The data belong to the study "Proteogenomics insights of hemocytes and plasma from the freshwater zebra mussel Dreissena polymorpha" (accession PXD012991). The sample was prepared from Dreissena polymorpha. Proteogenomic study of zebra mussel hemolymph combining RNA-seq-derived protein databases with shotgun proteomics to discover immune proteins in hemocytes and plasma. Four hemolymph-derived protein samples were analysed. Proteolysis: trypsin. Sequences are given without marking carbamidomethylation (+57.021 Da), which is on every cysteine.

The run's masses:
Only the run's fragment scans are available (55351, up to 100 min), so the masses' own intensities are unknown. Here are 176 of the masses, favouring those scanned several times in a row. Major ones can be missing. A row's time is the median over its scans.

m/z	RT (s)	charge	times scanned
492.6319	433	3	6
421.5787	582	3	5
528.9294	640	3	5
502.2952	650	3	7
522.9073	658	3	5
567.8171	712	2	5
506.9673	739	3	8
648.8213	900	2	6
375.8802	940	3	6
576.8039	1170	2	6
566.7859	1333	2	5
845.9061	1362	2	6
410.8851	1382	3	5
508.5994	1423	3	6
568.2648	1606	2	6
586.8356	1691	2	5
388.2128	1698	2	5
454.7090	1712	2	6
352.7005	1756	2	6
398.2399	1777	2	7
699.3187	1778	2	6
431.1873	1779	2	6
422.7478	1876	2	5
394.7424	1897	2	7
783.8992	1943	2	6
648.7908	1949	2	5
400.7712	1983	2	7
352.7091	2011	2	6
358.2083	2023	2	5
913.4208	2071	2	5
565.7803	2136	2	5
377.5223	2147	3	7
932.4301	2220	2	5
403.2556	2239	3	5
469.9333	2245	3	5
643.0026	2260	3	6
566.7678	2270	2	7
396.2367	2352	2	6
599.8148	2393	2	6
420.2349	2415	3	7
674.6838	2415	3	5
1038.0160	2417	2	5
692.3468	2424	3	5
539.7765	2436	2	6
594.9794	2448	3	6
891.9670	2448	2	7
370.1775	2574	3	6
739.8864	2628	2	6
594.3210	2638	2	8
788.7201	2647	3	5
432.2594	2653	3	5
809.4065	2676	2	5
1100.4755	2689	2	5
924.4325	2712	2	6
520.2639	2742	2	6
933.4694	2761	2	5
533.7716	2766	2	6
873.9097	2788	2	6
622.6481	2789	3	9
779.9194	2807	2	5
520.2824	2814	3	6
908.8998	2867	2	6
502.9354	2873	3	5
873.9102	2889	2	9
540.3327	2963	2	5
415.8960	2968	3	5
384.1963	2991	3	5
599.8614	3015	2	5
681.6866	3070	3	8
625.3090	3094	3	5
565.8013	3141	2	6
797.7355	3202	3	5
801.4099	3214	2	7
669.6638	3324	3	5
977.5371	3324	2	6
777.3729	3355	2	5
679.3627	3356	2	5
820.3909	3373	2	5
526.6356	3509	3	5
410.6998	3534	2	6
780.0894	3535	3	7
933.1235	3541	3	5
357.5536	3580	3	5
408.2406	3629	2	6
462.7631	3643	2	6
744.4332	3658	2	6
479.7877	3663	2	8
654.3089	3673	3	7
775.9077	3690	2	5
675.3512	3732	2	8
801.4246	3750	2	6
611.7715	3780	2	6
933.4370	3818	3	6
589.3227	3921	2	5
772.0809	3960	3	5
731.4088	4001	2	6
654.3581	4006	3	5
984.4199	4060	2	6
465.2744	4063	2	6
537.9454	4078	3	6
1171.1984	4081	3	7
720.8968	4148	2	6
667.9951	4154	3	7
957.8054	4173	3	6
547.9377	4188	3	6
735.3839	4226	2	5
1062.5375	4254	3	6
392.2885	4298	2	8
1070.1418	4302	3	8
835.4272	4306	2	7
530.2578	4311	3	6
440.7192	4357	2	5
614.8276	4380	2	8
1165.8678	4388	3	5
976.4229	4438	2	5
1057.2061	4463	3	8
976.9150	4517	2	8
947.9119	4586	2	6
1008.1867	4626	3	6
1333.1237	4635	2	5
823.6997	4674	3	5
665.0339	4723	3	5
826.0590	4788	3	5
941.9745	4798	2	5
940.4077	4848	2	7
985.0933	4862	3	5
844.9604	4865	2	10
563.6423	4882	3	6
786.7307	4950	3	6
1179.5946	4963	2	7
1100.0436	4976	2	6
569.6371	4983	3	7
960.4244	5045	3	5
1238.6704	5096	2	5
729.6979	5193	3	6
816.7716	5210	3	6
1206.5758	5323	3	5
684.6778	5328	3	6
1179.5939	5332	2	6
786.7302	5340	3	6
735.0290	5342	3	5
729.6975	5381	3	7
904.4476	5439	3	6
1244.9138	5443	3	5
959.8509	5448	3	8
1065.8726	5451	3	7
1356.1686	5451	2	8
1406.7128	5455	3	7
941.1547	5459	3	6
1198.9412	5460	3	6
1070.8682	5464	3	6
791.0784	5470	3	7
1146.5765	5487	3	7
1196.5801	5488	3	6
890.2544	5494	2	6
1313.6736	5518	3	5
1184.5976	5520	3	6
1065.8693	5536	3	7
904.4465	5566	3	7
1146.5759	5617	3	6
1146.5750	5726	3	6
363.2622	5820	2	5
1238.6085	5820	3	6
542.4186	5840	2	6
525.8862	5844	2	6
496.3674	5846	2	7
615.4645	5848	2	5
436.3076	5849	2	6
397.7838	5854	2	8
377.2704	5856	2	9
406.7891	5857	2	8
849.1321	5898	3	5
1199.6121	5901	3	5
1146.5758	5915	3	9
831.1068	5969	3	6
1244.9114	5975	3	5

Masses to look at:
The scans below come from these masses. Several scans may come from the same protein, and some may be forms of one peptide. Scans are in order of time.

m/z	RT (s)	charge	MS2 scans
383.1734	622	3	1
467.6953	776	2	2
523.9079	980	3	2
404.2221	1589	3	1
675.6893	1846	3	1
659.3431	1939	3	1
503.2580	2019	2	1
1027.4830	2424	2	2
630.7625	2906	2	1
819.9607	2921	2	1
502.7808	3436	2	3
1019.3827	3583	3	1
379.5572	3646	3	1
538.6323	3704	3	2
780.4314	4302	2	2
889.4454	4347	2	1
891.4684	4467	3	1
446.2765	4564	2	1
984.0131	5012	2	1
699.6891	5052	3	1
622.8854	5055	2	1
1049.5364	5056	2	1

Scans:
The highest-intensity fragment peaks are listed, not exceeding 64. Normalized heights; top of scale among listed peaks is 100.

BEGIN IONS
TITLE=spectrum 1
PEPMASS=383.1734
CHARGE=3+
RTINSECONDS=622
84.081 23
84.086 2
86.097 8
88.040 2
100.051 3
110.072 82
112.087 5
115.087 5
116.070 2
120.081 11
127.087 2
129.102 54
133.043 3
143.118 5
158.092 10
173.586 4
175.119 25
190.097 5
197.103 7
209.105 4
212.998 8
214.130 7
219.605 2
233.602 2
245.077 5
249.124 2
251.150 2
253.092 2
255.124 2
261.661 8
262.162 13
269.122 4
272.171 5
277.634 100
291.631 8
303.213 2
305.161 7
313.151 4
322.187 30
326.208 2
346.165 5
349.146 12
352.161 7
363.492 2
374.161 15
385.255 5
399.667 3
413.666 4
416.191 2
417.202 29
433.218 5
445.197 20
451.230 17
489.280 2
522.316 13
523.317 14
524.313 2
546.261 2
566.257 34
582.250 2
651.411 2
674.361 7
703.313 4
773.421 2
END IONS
Labelled peaks:
ion	m/z
imm H	110.072
y_4	566.257
y_2	322.187
a_4	417.202
y_1	175.119
b_4	445.197
y_3	451.230
b_3	374.161
b_6 2+	349.146
imm F	120.081
y_1-NH3	158.092
b_5 2+	291.631
y_5 2+	352.161
b_2	214.130
b_2-NH3	197.103
y_2-NH3	305.161
a_3	346.165
imm R-NH3	112.087
y_3-H2O	433.218
int. DE	245.077
y_5	703.313
b_7 2+	413.666
int. AH	209.105
imm C(cam)	133.043
imm D	88.040
int. HD	253.092
b_5	582.250
Proposed peptide: GRCAHDEFR 0.99
Protein: Uncharacterized protein (DPMN_171593, A0A9D4E1G3)

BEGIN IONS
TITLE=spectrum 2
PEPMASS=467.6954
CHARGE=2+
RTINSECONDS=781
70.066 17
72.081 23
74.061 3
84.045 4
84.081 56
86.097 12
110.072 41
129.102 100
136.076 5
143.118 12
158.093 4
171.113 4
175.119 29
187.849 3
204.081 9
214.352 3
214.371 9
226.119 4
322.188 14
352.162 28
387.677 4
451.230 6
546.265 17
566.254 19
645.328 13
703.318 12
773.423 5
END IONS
Relative to scan 1, the neutral mass is about 213.12 Da lighter. Recurring here: that scan's y_1, y_2, y_3, y_4, y_5 and y_5 2+.
Labelled peaks:
ion	m/z
imm H	110.072
y_1	175.119
y_5 2+	352.162
y_4	566.254
y_2	322.188
y_5	703.318
a_2	204.081
y_3	451.230
imm E-H2O	84.045
y_1-NH3	158.093
y_6 2+	387.677
Proposed peptide: CAHDEFR 0.99
Protein: Uncharacterized protein (DPMN_171593, A0A9D4E1G3)

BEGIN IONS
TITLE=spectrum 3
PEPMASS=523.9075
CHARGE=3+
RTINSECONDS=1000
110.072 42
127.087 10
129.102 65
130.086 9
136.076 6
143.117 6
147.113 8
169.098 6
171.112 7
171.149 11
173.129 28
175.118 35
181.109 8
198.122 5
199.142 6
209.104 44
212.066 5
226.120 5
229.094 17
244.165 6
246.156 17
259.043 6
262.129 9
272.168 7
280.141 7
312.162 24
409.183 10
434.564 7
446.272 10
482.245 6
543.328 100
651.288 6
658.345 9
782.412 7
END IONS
Labelled peaks:
ion	m/z
y_5	543.328
b_2	209.104
imm H	110.072
y_1	175.118
y_2	246.156
int. NN	229.094
y_4	446.272
b_4	409.183
y_6	658.345
b_3-H2O	262.129
a_2	181.109
y_5 2+	272.168
b_3	280.141
b_6	651.288
Proposed peptide: HAAEQNNM[+15.9949]DPSIAR 0.99
Protein: Exocyst complex component (DPMN_167093, A0A9D4IY01)

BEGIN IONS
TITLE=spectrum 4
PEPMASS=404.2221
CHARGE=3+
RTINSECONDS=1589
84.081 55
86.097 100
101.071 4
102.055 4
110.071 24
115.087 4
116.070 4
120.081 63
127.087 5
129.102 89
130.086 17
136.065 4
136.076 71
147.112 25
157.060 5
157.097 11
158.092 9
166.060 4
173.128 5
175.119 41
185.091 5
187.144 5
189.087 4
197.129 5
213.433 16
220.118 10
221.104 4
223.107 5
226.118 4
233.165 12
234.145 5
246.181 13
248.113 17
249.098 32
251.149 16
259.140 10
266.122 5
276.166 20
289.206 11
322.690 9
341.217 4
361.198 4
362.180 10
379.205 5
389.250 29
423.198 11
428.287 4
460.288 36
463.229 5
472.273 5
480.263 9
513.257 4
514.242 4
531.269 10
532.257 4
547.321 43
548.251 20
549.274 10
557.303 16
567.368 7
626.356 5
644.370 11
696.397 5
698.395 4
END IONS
Labelled peaks:
ion	m/z
imm L/I	86.097
y_5	547.321
y_1	175.119
y_4	460.288
b_2-NH3	249.098
y_3	389.250
imm H	110.071
y_2	276.166
b_2-H2O	248.113
int. HL	251.149
y_6	644.370
int. SP-CO	157.097
b_5-H2O	549.274
b_3-NH3	362.180
y_2-NH3	259.140
y_1-NH3	158.092
b_4	480.263
y_6 2+	322.690
b_2	266.122
int. SP	185.091
y_6-H2O	626.356
b_4-NH3	463.229
b_3	379.205
b_3-H2O	361.198
a_1	101.071
int. TS	189.087
Proposed peptide: QHLTSPSALTR 0.99
Protein: TATA-binding protein interacting (TIP20) domain-containing protein (DPMN_021261, A0A9D4SBN0)

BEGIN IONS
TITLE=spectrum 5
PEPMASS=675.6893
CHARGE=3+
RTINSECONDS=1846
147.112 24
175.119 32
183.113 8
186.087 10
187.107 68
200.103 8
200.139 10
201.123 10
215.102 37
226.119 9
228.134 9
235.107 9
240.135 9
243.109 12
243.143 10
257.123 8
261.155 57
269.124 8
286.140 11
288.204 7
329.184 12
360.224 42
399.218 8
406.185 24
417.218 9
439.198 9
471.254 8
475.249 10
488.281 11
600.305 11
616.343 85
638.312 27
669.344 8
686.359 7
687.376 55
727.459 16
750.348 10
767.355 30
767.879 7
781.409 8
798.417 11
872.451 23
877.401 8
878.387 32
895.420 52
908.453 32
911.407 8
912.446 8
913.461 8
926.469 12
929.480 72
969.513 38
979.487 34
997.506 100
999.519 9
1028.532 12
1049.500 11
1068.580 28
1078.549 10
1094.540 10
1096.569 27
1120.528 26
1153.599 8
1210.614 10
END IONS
Labelled peaks:
ion	m/z
b_10	997.506
y_7	616.343
y_11	929.480
y_2-NH3	187.107
y_3	261.155
y_8	687.376
y_4	360.224
a_10	969.513
b_10-H2O	979.487
b_9-H2O	908.453
a_11	1068.580
b_11	1096.569
y_1	147.112
y_10	872.451
int. GGQ	243.109
b_9	926.469
y_12	1028.532
y_5	488.281
b_5	600.305
b_7	798.417
int. GQ	186.087
y_3-H2O	243.143
b_13	1210.614
int. LN-CO	200.139
b_11-H2O	1078.549
int. SL	201.123
int. LN	228.134
int. SL-H2O	183.113
y_11-NH3	912.446
int. GQA	257.123
y_5-NH3	471.254
b_12	1153.599
int. QA	200.103
Proposed peptide: ESLNRPTAGAVGGQAGAQVGGK 0.99
Protein: Tyrosine-protein kinase (DPMN_084088, A0A9D3YB46)

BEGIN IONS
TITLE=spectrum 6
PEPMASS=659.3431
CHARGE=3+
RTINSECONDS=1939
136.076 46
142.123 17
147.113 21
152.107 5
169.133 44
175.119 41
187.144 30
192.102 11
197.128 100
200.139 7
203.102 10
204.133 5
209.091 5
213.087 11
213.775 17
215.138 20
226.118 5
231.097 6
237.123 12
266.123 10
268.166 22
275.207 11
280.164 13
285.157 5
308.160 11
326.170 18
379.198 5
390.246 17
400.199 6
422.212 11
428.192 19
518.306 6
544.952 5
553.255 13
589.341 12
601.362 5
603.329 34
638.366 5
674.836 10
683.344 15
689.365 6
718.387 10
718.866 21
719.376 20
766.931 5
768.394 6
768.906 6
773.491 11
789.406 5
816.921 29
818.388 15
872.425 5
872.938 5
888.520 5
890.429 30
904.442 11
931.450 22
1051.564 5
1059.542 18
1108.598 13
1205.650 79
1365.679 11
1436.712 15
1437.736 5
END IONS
Labelled peaks:
ion	m/z
b_2-H2O	197.128
y_10	1205.650
imm Y	136.076
y_10 2+	603.329
a_2	187.144
y_14 2+	816.921
int. PVA	268.166
y_12 2+	718.866
y_1	147.113
b_2	215.138
int. PVAC	428.192
b_3-H2O	326.170
y_12	1436.712
y_11 2+	683.344
y_9	1108.598
y_2	275.207
y_11	1365.679
int. TE-H2O	213.087
y_6	773.491
y_11-NH3 2+	674.836
int. TE-CO	203.102
y_13 2+	768.394
int. TE	231.097
y_7	888.520
y_8	1051.564
y_15-NH3 2+	872.938
y_14 3+	544.952
Proposed peptide: LTEPVACPGYDKEQLKK 0.99
Protein: Tyrosine-protein kinase (DPMN_084088, A0A9D3YB46)

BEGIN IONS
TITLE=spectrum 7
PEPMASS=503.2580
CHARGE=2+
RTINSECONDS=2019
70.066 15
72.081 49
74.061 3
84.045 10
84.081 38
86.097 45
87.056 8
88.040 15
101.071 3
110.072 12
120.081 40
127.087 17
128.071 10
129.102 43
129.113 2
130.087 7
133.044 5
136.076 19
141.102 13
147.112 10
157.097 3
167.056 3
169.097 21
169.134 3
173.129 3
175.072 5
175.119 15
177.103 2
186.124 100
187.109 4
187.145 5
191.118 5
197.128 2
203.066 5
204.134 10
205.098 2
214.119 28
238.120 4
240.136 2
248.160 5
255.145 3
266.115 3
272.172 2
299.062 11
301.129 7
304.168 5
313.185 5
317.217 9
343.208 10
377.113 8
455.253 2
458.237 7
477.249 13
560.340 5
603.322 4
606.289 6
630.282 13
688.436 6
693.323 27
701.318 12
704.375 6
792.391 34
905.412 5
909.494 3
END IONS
Labelled peaks:
ion	m/z
a_2	186.124
imm V	72.081
imm L/I	86.097
y_1-H2O	129.102
imm K-NH3	84.081
y_7	792.391
b_2	214.119
y_6	693.323
y_4	477.249
y_1	147.112
y_2	204.134
imm E-H2O	84.045
y_3	317.217
int. SEC	377.113
a_1	87.056
y_1-NH3	130.087
y_5	606.289
b_3	313.185
imm C(cam)	133.044
y_2-NH3	187.109
Proposed peptide: NVVSECLGK 0.99
Protein: TATA-binding protein interacting (TIP20) domain-containing protein (DPMN_021261, A0A9D4SBN0)

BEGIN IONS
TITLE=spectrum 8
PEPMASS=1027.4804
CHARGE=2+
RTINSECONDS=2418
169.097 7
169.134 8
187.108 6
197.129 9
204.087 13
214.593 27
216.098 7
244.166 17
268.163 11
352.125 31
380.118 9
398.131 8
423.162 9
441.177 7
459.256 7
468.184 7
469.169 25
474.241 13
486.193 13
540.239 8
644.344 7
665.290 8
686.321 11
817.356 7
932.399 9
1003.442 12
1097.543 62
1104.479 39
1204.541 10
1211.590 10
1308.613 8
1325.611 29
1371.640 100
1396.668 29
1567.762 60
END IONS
Labelled peaks:
ion	m/z
y_13	1371.640
y_15	1567.762
y_10	1104.479
b_6-NH3	469.169
y_2	244.166
b_6	486.193
y_9	1003.442
int. APV	268.163
y_13 2+	686.321
int. PV	197.129
y_8	932.399
b_8-NH3	665.290
int. PV-CO	169.134
b_5-NH3	398.131
b_6-H2O	468.184
y_7	817.356
int. SQ	216.098
int. AP	169.097
y_4	459.256
Proposed peptide: GNGDAAPVPAVTADENDSQPK selected as M+1 0.90
Protein: EF-hand domain-containing protein (DPMN_106686, A0A9D4K5L5)

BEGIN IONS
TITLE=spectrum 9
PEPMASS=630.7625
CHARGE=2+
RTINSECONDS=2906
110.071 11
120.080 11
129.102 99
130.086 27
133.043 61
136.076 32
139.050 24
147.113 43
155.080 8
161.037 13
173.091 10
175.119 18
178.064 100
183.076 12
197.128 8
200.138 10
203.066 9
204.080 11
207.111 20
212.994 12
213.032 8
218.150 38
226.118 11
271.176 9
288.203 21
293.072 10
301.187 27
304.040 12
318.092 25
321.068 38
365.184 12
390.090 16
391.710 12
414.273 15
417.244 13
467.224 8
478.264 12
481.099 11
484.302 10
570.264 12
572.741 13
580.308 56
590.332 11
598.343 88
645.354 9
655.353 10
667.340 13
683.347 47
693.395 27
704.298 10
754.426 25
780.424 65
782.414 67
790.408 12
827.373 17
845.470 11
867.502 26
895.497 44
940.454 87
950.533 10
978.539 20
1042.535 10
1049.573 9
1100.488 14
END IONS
Labelled peaks:
ion	m/z
y_7	940.454
y_6	780.424
a_1	133.043
y_4	580.308
b_2	321.068
imm Y	136.076
y_5	693.395
y_2	288.203
y_8	1100.488
y_3	417.244
b_3	481.099
a_2	293.072
y_2-NH3	271.176
Proposed peptide: CCCSLYERL 0.99
Protein: Uncharacterized protein (DPMN_171593, A0A9D4E1G3)

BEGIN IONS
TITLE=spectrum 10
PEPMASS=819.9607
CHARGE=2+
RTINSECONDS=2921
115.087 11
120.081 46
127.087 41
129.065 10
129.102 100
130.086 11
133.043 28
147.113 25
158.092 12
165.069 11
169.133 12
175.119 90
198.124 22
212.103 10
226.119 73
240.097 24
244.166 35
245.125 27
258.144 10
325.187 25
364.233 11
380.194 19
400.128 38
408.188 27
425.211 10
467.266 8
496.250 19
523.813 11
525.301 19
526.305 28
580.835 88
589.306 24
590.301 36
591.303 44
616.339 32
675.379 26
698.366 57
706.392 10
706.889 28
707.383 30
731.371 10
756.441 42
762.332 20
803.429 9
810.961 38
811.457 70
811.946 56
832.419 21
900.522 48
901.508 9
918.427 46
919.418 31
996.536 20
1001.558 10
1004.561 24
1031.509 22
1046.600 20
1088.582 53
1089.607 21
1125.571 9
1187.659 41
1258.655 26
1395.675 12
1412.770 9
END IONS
Labelled peaks:
ion	m/z
y_1	175.119
y_10 2+	580.835
precursor-NH3 2+	811.457
y_12-NH3 2+	698.366
precursor-H2O 2+	810.961
y_12 2+	706.889
y_2-NH3	245.125
y_11-NH3	1258.655
y_9	1004.561
b_9	1046.600
y_1-NH3	158.092
b_9 2+	523.813
b_3	364.233
y_6	706.392
b_7-NH3	803.429
y_12	1412.770
b_8 2+	467.266
Proposed peptide: ILHDRNAILMSLSR 0.99
Protein: Uncharacterized protein (DPMN_171593, A0A9D4E1G3)

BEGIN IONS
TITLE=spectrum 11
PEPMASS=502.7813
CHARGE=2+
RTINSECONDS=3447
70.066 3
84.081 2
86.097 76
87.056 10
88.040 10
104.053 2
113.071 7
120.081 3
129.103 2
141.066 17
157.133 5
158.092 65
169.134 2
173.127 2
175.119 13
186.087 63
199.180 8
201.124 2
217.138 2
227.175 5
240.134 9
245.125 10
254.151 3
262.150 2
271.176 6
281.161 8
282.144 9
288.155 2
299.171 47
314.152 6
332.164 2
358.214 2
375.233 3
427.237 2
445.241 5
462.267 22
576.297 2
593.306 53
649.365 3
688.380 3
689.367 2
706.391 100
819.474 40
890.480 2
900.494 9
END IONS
Labelled peaks:
ion	m/z
y_6	706.391
imm L/I	86.097
a_2	158.092
b_2	186.087
y_5	593.306
b_3	299.171
y_7	819.474
y_4	462.267
y_1	175.119
a_1	87.056
y_2-NH3	245.125
b_3-NH3	282.144
int. IL-CO	199.180
b_3-H2O	281.161
a_3	271.176
int. LMS-H2O	314.152
int. IL	227.175
y_4-NH3	445.241
y_6-H2O	688.380
y_3	375.233
int. ILM	358.214
y_6-NH3	689.367
y_5-H2O 2+	288.155
int. SL	201.124
int. LMS	332.164
imm M	104.053
int. SL-CO	173.127
y_2	262.150
Proposed peptide: NAILMSLSR 0.99
Protein: Uncharacterized protein (DPMN_171593, A0A9D4E1G3)

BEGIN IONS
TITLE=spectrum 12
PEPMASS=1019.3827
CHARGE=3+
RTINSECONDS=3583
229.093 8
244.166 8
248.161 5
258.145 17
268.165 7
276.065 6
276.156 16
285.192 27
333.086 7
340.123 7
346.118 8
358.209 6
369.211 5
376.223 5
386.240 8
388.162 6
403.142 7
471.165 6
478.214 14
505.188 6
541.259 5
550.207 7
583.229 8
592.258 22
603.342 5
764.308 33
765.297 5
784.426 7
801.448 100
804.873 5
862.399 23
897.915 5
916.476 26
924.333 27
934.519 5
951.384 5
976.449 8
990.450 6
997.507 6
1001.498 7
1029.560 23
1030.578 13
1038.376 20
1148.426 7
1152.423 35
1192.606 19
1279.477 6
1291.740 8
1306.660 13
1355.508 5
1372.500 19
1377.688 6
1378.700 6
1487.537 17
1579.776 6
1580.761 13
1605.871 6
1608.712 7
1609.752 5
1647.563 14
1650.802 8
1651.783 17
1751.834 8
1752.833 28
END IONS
Labelled peaks:
ion	m/z
y_10	1152.423
y_7	764.308
y_8	924.333
y_5	592.258
y_9	1038.376
y_12	1372.500
y_2-H2O	258.145
y_13	1487.537
y_2	276.156
y_4	478.214
y_14	1647.563
b_3	346.118
int. CDG	333.086
b_10-NH3	1148.426
b_4	403.142
b_5	550.207
b_11-NH3	1279.477
int. CVQ	388.162
Proposed peptide: CANGFCVQNNMLCDGYNNCGDNSDEK 0.99
Protein: Uncharacterized protein (DPMN_171593, A0A9D4E1G3)

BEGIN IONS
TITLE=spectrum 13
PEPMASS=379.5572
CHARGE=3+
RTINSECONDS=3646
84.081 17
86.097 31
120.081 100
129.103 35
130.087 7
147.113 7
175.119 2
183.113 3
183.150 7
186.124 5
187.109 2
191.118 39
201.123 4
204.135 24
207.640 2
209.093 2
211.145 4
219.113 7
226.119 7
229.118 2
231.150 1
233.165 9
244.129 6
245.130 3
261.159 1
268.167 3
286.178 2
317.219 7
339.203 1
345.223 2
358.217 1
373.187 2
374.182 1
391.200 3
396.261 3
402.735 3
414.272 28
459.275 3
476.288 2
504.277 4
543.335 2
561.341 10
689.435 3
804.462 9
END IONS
Labelled peaks:
ion	m/z
y_1-H2O	129.103
imm L/I	86.097
y_4	414.272
y_2	204.135
imm K-NH3	84.081
b_2-H2O	226.119
y_1-NH3	130.087
y_1	147.113
y_3	317.219
b_2	244.129
y_2-H2O	186.124
y_9 2+	504.277
y_4-H2O	396.261
int. PIG	268.167
y_2-NH3	187.109
y_4 2+	207.640
Proposed peptide: KDEHIVPIGK selected as M+1 0.99
Protein: Anaphase-promoting complex subunit 15 (DPMN_116110, A0A9D4QT41)

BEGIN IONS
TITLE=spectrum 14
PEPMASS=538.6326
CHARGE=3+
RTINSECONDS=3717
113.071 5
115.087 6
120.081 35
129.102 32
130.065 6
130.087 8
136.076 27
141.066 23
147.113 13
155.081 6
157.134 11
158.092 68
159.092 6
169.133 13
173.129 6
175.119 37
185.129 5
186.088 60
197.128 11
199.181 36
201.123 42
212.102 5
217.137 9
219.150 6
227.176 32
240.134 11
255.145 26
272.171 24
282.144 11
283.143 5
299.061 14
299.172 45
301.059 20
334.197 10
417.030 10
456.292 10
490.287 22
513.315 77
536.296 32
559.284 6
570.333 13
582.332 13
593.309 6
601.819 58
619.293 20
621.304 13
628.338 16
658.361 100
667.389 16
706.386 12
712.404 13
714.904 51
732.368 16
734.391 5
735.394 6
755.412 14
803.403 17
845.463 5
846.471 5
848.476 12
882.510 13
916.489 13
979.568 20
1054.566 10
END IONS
Compared with scan 11, this peptide measures about 609.33 Da heavier. Shared peaks include scan 11's b_2, b_3 and y_1.
Labelled peaks:
ion	m/z
y_12 2+	658.361
y_5	513.315
a_2	158.092
b_2	186.088
y_11 2+	601.819
y_13 2+	714.904
b_3	299.172
int. SL	201.123
y_1	175.119
int. IL-CO	199.181
y_10 2+	536.296
int. IL	227.176
y_2-NH3	255.145
y_2	272.171
y_6	628.338
y_13-NH3 2+	706.386
b_3-NH3	282.144
int. AI-CO	157.134
y_4	456.292
y_10-NH3	1054.566
int. SL-CO	173.129
y_11-NH3 2+	593.309
int. AI	185.129
Proposed peptide: NAILMSLSRN[+0.9840]GLAPR 0.99
Protein: Uncharacterized protein (DPMN_171593, A0A9D4E1G3)

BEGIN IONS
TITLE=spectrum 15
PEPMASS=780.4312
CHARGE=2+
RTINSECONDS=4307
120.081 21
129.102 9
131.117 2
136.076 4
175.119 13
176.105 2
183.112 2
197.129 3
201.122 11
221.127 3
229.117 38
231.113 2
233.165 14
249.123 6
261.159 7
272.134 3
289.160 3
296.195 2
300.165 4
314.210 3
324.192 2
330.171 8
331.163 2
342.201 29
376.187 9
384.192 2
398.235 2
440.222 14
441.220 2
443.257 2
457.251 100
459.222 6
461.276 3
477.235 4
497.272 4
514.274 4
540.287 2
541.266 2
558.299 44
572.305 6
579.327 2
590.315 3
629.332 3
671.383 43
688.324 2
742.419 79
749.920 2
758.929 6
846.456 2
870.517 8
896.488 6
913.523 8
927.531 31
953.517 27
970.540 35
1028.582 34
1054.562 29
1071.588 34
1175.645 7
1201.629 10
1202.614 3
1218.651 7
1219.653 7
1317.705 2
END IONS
Labelled peaks:
ion	m/z
y_4	457.251
y_7	742.419
y_5	558.299
y_6	671.383
b_2	229.117
y_9	970.540
y_10	1071.588
b_3	342.201
y_10-NH3	1054.562
y_9-NH3	953.517
imm F	120.081
int. LF-CO	233.165
y_4-NH3	440.222
y_1	175.119
a_2	201.122
y_11-NH3	1201.629
int. DLF	376.187
y_8	913.523
y_11 iso1	1219.653
y_11	1218.651
int. LF	261.159
y_8-NH3	896.488
b_5-H2O	572.305
int. FT	249.123
int. GK[+43.0058]A	300.165
int. DLFT	477.235
b_6-H2O	629.332
b_5	590.315
int. FT-CO	221.127
y_2	289.160
y_2-NH3	272.134
a_3	314.210
y_5-NH3	541.266
int. FT-H2O	231.113
b_3-H2O	324.192
y_5-H2O	540.287
Proposed peptide: LDLFTGK[+43.0058]ALTPANR 0.90
Protein: Uncharacterized protein (DPMN_171593, A0A9D4E1G3)

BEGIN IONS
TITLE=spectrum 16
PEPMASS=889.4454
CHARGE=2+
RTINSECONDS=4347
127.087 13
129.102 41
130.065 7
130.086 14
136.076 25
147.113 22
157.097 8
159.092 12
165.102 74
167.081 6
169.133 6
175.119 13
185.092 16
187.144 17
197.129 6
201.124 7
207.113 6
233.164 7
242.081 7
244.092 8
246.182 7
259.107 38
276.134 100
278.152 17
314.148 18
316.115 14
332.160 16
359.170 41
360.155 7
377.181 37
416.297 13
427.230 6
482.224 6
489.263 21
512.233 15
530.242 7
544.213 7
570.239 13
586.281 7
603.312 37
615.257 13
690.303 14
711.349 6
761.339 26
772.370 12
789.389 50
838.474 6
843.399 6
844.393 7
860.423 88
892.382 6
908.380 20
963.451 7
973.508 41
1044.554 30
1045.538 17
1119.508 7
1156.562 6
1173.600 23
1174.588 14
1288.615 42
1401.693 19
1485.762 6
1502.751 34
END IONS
Labelled peaks: none made
Proposed peptide: none found

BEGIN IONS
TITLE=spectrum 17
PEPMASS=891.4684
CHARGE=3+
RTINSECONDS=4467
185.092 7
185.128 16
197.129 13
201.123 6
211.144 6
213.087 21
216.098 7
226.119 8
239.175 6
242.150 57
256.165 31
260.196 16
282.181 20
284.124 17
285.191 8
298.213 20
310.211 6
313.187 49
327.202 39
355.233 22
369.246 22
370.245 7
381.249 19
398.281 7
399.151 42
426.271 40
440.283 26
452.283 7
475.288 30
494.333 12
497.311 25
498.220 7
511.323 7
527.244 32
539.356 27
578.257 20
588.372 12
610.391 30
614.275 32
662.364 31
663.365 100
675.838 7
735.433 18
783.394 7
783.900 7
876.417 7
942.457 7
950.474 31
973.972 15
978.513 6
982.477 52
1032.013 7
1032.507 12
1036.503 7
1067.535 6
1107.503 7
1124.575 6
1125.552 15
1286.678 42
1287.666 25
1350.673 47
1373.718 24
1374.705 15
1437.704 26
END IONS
Labelled peaks:
ion	m/z
b_3	242.150
y_17 2+	982.477
b_4	313.187
y_11	1350.673
y_11-CH4SO	1286.678
int. PDAD	399.151
b_5	426.271
int. PDADKS	614.275
int. PDADK	527.244
int. AAL	256.165
y_17-CH4SO 2+	950.474
b_7	610.391
y_4	475.288
b_6	539.356
y_12	1437.704
int. VAAL	355.233
int. AALL	369.246
int. ALL	298.213
int. LAVP	381.249
y_6	735.433
int. PDA	284.124
y_2	260.196
y_9	1125.552
y_17-NH3 2+	973.972
y_18 2+ iso1	1032.507
y_5	588.372
a_4	285.191
y_18 2+	1032.013
y_13 2+ iso1	783.900
y_11 2+	675.838
y_13 2+	783.394
y_3-H2O	370.245
y_8	978.513
y_19 2+	1067.535
Proposed peptide: AVAALLAVPDADKSPQM[+15.9949]NEFLSQIK 0.99
Protein: TATA-binding protein interacting (TIP20) domain-containing protein (DPMN_021261, A0A9D4SBN0)

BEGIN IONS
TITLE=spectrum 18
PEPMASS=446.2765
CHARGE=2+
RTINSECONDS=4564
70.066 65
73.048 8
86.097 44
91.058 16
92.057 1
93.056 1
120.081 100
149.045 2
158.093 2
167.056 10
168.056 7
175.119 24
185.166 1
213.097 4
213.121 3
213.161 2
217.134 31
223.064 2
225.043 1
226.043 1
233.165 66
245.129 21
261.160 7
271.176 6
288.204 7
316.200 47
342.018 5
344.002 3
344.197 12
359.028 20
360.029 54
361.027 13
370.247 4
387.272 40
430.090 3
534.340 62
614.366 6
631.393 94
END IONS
Labelled peaks:
ion	m/z
imm F	120.081
y_5	631.393
a_2	233.165
imm P	70.066
y_4	534.340
y_5 2+	316.200
imm L/I	86.097
y_3	387.272
int. PF-CO	217.134
y_1	175.119
int. PF	245.129
int. PFV	344.197
y_2	288.204
b_2	261.160
y_5-NH3	614.366
y_2-NH3	271.176
y_3-NH3	370.247
y_1-NH3	158.093
int. VL	213.161
int. VL-CO	185.166
Proposed peptide: FLPFVLR 0.85
Protein: TATA-binding protein interacting (TIP20) domain-containing protein (DPMN_021261, A0A9D4SBN0)

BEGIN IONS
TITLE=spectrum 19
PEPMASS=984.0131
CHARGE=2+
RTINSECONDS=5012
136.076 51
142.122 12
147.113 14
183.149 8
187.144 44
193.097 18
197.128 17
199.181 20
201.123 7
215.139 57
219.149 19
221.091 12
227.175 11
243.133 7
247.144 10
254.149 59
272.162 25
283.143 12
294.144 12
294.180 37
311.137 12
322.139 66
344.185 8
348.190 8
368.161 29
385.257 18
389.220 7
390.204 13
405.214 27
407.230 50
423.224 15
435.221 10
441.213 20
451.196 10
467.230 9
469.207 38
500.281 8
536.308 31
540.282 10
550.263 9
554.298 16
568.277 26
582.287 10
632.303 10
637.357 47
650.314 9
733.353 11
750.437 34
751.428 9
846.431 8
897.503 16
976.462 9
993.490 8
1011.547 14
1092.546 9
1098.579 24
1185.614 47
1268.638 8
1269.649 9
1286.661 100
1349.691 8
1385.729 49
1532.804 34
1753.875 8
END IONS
Labelled peaks:
ion	m/z
y_11	1286.661
int. TGY	322.139
b_3-H2O	254.149
b_2	215.139
imm Y	136.076
a_4	407.230
y_12	1385.729
y_10	1185.614
y_5	637.357
a_2	187.144
int. TGYF	469.207
y_2	294.180
y_6	750.437
y_13	1532.804
y_4	536.308
int. GYF	368.161
y_3-H2O	405.214
b_3	272.162
y_9	1098.579
int. FV-CO	219.149
int. GY-CO	193.097
b_2-H2O	197.128
a_5	554.298
y_7	897.503
y_3	423.224
y_8	1011.547
y_1	147.113
int. LEF	390.204
int. YF-CO	283.143
int. GY	221.091
int. YF	311.137
b_4	435.221
b_5	582.287
int. FV	247.144
int. GYFV	467.230
y_11-NH3	1269.649
int. FVT	348.190
y_11-H2O	1268.638
int. LE	243.133
int. VT	201.123
Proposed peptide: ITGYFVTSSNFLTLEFK 0.99
Protein: Uncharacterized protein (DPMN_171593, A0A9D4E1G3)

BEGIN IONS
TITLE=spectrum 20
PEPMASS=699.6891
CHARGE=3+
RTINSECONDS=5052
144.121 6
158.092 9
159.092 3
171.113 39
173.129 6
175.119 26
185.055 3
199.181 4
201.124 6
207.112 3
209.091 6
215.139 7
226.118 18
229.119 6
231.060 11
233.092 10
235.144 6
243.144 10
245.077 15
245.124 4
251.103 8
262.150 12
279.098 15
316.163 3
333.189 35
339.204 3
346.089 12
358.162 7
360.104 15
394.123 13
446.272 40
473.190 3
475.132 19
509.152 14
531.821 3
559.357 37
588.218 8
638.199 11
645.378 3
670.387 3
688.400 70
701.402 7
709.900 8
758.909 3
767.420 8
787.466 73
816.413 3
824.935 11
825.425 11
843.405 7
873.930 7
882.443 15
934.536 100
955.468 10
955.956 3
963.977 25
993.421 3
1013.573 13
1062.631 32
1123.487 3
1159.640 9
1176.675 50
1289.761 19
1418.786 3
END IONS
Labelled peaks:
ion	m/z
y_8	934.536
y_7	787.466
y_6	688.400
y_10	1176.675
y_4	446.272
b_2	171.113
y_5	559.357
y_3	333.189
y_9	1062.631
y_1	175.119
y_16 2+	963.977
y_11	1289.761
int. DDDE	475.132
y_15 2+	882.443
int. YD	279.098
int. DDE	360.104
int. DE	245.077
int. YDDD	509.152
int. YDD	394.123
y_2	262.150
int. DDD	346.089
int. DD	231.060
y_14 2+	824.935
y_16-NH3 2+	955.468
int. NK	243.144
y_10-NH3	1159.640
y_1-NH3	158.092
y_13 2+	767.420
int. YD-CO	251.103
y_12 2+	709.900
b_15-H2O 2+	873.930
int. DEL	358.162
int. VE	229.119
int. VE-CO	201.124
y_2-NH3	245.124
y_6-H2O	670.387
int. DDEL	473.190
y_14-NH3 2+	816.413
y_9 2+	531.821
y_13-NH3 2+	758.909
y_11 2+	645.378
b_3-H2O	316.163
Proposed peptide: AVYDDDELNKFVELLASR 0.99
Protein: Exocyst complex component (DPMN_167093, A0A9D4IY01)

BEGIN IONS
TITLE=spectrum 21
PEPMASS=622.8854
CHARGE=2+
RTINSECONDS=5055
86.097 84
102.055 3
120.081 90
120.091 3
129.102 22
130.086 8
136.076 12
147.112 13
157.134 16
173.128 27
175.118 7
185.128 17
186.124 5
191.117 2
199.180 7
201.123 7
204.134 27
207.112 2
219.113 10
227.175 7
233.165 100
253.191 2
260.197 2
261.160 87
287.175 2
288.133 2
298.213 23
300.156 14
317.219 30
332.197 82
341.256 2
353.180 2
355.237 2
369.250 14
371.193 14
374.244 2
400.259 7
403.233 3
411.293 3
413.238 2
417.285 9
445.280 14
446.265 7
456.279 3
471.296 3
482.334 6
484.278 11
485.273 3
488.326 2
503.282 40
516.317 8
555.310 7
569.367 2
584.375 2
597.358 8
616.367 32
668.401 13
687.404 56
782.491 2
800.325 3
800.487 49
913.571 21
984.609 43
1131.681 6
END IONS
Labelled peaks:
ion	m/z
a_2	233.165
imm F	120.081
b_2	261.160
imm L/I	86.097
b_3	332.197
y_7	687.404
y_8	800.487
y_10	984.609
y_5	503.282
y_6	616.367
y_3	317.219
y_2	204.134
int. ALL	298.213
y_1-H2O	129.102
y_9	913.571
int. AL	185.128
int. AL-CO	157.134
int. LGE	300.156
int. ALGE	371.193
b_4	445.280
int. ALLA	369.250
y_1	147.112
int. FA	219.113
a_4	417.285
y_1-NH3	130.086
int. LL	227.175
y_4	446.265
int. LL-CO	199.180
y_11	1131.681
y_2-H2O	186.124
int. LLAL	411.293
imm E	102.055
y_5-H2O	485.273
int. LGEI	413.238
int. FA-CO	191.117
int. LALG	355.237
Proposed peptide: LFALLALGEIGK 0.99
Protein: TATA-binding protein interacting (TIP20) domain-containing protein (DPMN_021261, A0A9D4SBN0)

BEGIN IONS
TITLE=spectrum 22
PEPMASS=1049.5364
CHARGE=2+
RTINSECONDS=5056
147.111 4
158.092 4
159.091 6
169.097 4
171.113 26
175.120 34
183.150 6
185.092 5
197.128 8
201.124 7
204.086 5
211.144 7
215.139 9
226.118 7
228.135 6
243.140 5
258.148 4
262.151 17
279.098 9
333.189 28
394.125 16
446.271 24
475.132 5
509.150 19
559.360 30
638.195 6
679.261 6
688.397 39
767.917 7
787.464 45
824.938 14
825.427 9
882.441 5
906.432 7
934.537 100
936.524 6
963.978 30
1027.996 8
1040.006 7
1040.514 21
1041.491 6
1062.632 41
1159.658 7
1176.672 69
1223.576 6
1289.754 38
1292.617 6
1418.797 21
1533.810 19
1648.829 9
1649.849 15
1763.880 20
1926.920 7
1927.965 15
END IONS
Labelled peaks:
ion	m/z
y_8	934.537
y_10	1176.672
y_7	787.464
y_9	1062.632
y_6	688.397
y_11	1289.754
y_1	175.120
y_5	559.360
y_16 2+	963.978
y_3	333.189
b_2	171.113
y_4	446.271
y_12	1418.797
precursor-NH3 2+	1040.514
y_15	1763.880
y_13	1533.810
int. YDDD	509.150
y_2	262.151
int. YDD	394.125
y_14 2+	824.938
y_14	1648.829
int. YD	279.098
y_16	1926.920
precursor-H2O 2+	1040.006
y_10-NH3	1159.658
b_6	679.261
int. LN	228.135
y_15 2+	882.441
int. DDDE	475.132
y_1-NH3	158.092
Proposed peptide: AVYDDDELNKFVELLASR selected as M+1 0.99
Protein: Exocyst complex component (DPMN_167093, A0A9D4IY01)

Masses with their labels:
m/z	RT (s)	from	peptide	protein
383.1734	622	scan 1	GRCAHDEFR	Uncharacterized protein (A0A9D4E1G3)
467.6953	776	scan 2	CAHDEFR	Uncharacterized protein (A0A9D4E1G3)
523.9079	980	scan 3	HAAEQNNM[+15.9949]DPSIAR	Exocyst complex component (A0A9D4IY01)
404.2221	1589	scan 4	QHLTSPSALTR	TATA-binding protein interacting (TIP20) domain-containing protein (A0A9D4SBN0)
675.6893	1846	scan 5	ESLNRPTAGAVGGQAGAQVGGK	Tyrosine-protein kinase (A0A9D3YB46)
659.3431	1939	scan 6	LTEPVACPGYDKEQLKK	Tyrosine-protein kinase (A0A9D3YB46)
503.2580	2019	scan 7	NVVSECLGK	TATA-binding protein interacting (TIP20) domain-containing protein (A0A9D4SBN0)
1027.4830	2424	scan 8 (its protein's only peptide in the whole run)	GNGDAAPVPAVTADENDSQPK selected as M+1	EF-hand domain-containing protein (A0A9D4K5L5) (rests on one peptide)
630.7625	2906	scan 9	CCCSLYERL	Uncharacterized protein (A0A9D4E1G3)
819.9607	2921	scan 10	ILHDRNAILMSLSR	Uncharacterized protein (A0A9D4E1G3)
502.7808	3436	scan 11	NAILMSLSR	Uncharacterized protein (A0A9D4E1G3)
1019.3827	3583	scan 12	CANGFCVQNNMLCDGYNNCGDNSDEK	Uncharacterized protein (A0A9D4E1G3)
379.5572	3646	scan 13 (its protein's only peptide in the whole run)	KDEHIVPIGK selected as M+1	Anaphase-promoting complex subunit 15 (A0A9D4QT41) (rests on one peptide)
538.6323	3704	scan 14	NAILMSLSRN[+0.9840]GLAPR	Uncharacterized protein (A0A9D4E1G3)
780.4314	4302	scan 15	LDLFTGK[+43.0058]ALTPANR	Uncharacterized protein (A0A9D4E1G3)
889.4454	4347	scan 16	unknown	-
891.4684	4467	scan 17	AVAALLAVPDADKSPQM[+15.9949]NEFLSQIK	TATA-binding protein interacting (TIP20) domain-containing protein (A0A9D4SBN0)
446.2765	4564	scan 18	FLPFVLR	TATA-binding protein interacting (TIP20) domain-containing protein (A0A9D4SBN0)
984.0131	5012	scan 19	ITGYFVTSSNFLTLEFK	Uncharacterized protein (A0A9D4E1G3)
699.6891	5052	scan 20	AVYDDDELNKFVELLASR	Exocyst complex component (A0A9D4IY01)
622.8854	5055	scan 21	LFALLALGEIGK	TATA-binding protein interacting (TIP20) domain-containing protein (A0A9D4SBN0)
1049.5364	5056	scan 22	AVYDDDELNKFVELLASR selected as M+1	Exocyst complex component (A0A9D4IY01)

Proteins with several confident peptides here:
- Scans 1, 2, 9, 10, 11, 12, 14, 15 and 19: 9 peptides of Uncharacterized protein (DPMN_171593, A0A9D4E1G3). These scans cover residues 82-101, 141-154, 166-182, 204-238 and 272-280 of its 280 residues.
- Scans 3, 20 and 22: 2 peptides of Exocyst complex component (DPMN_167093, A0A9D4IY01). These scans cover residues 60-77 and 244-257 of its 614 residues.
- Scans 4, 7, 17, 18 and 21: 5 peptides of TATA-binding protein interacting (TIP20) domain-containing protein (DPMN_021261, A0A9D4SBN0). These scans cover residues 114-125, 169-175, 232-240, 255-265 and 462-486 of its 515 residues.
- Scans 5 and 6: 2 peptides of Tyrosine-protein kinase (DPMN_084088, A0A9D3YB46). These scans cover residues 255-271 and 317-338 of its 567 residues.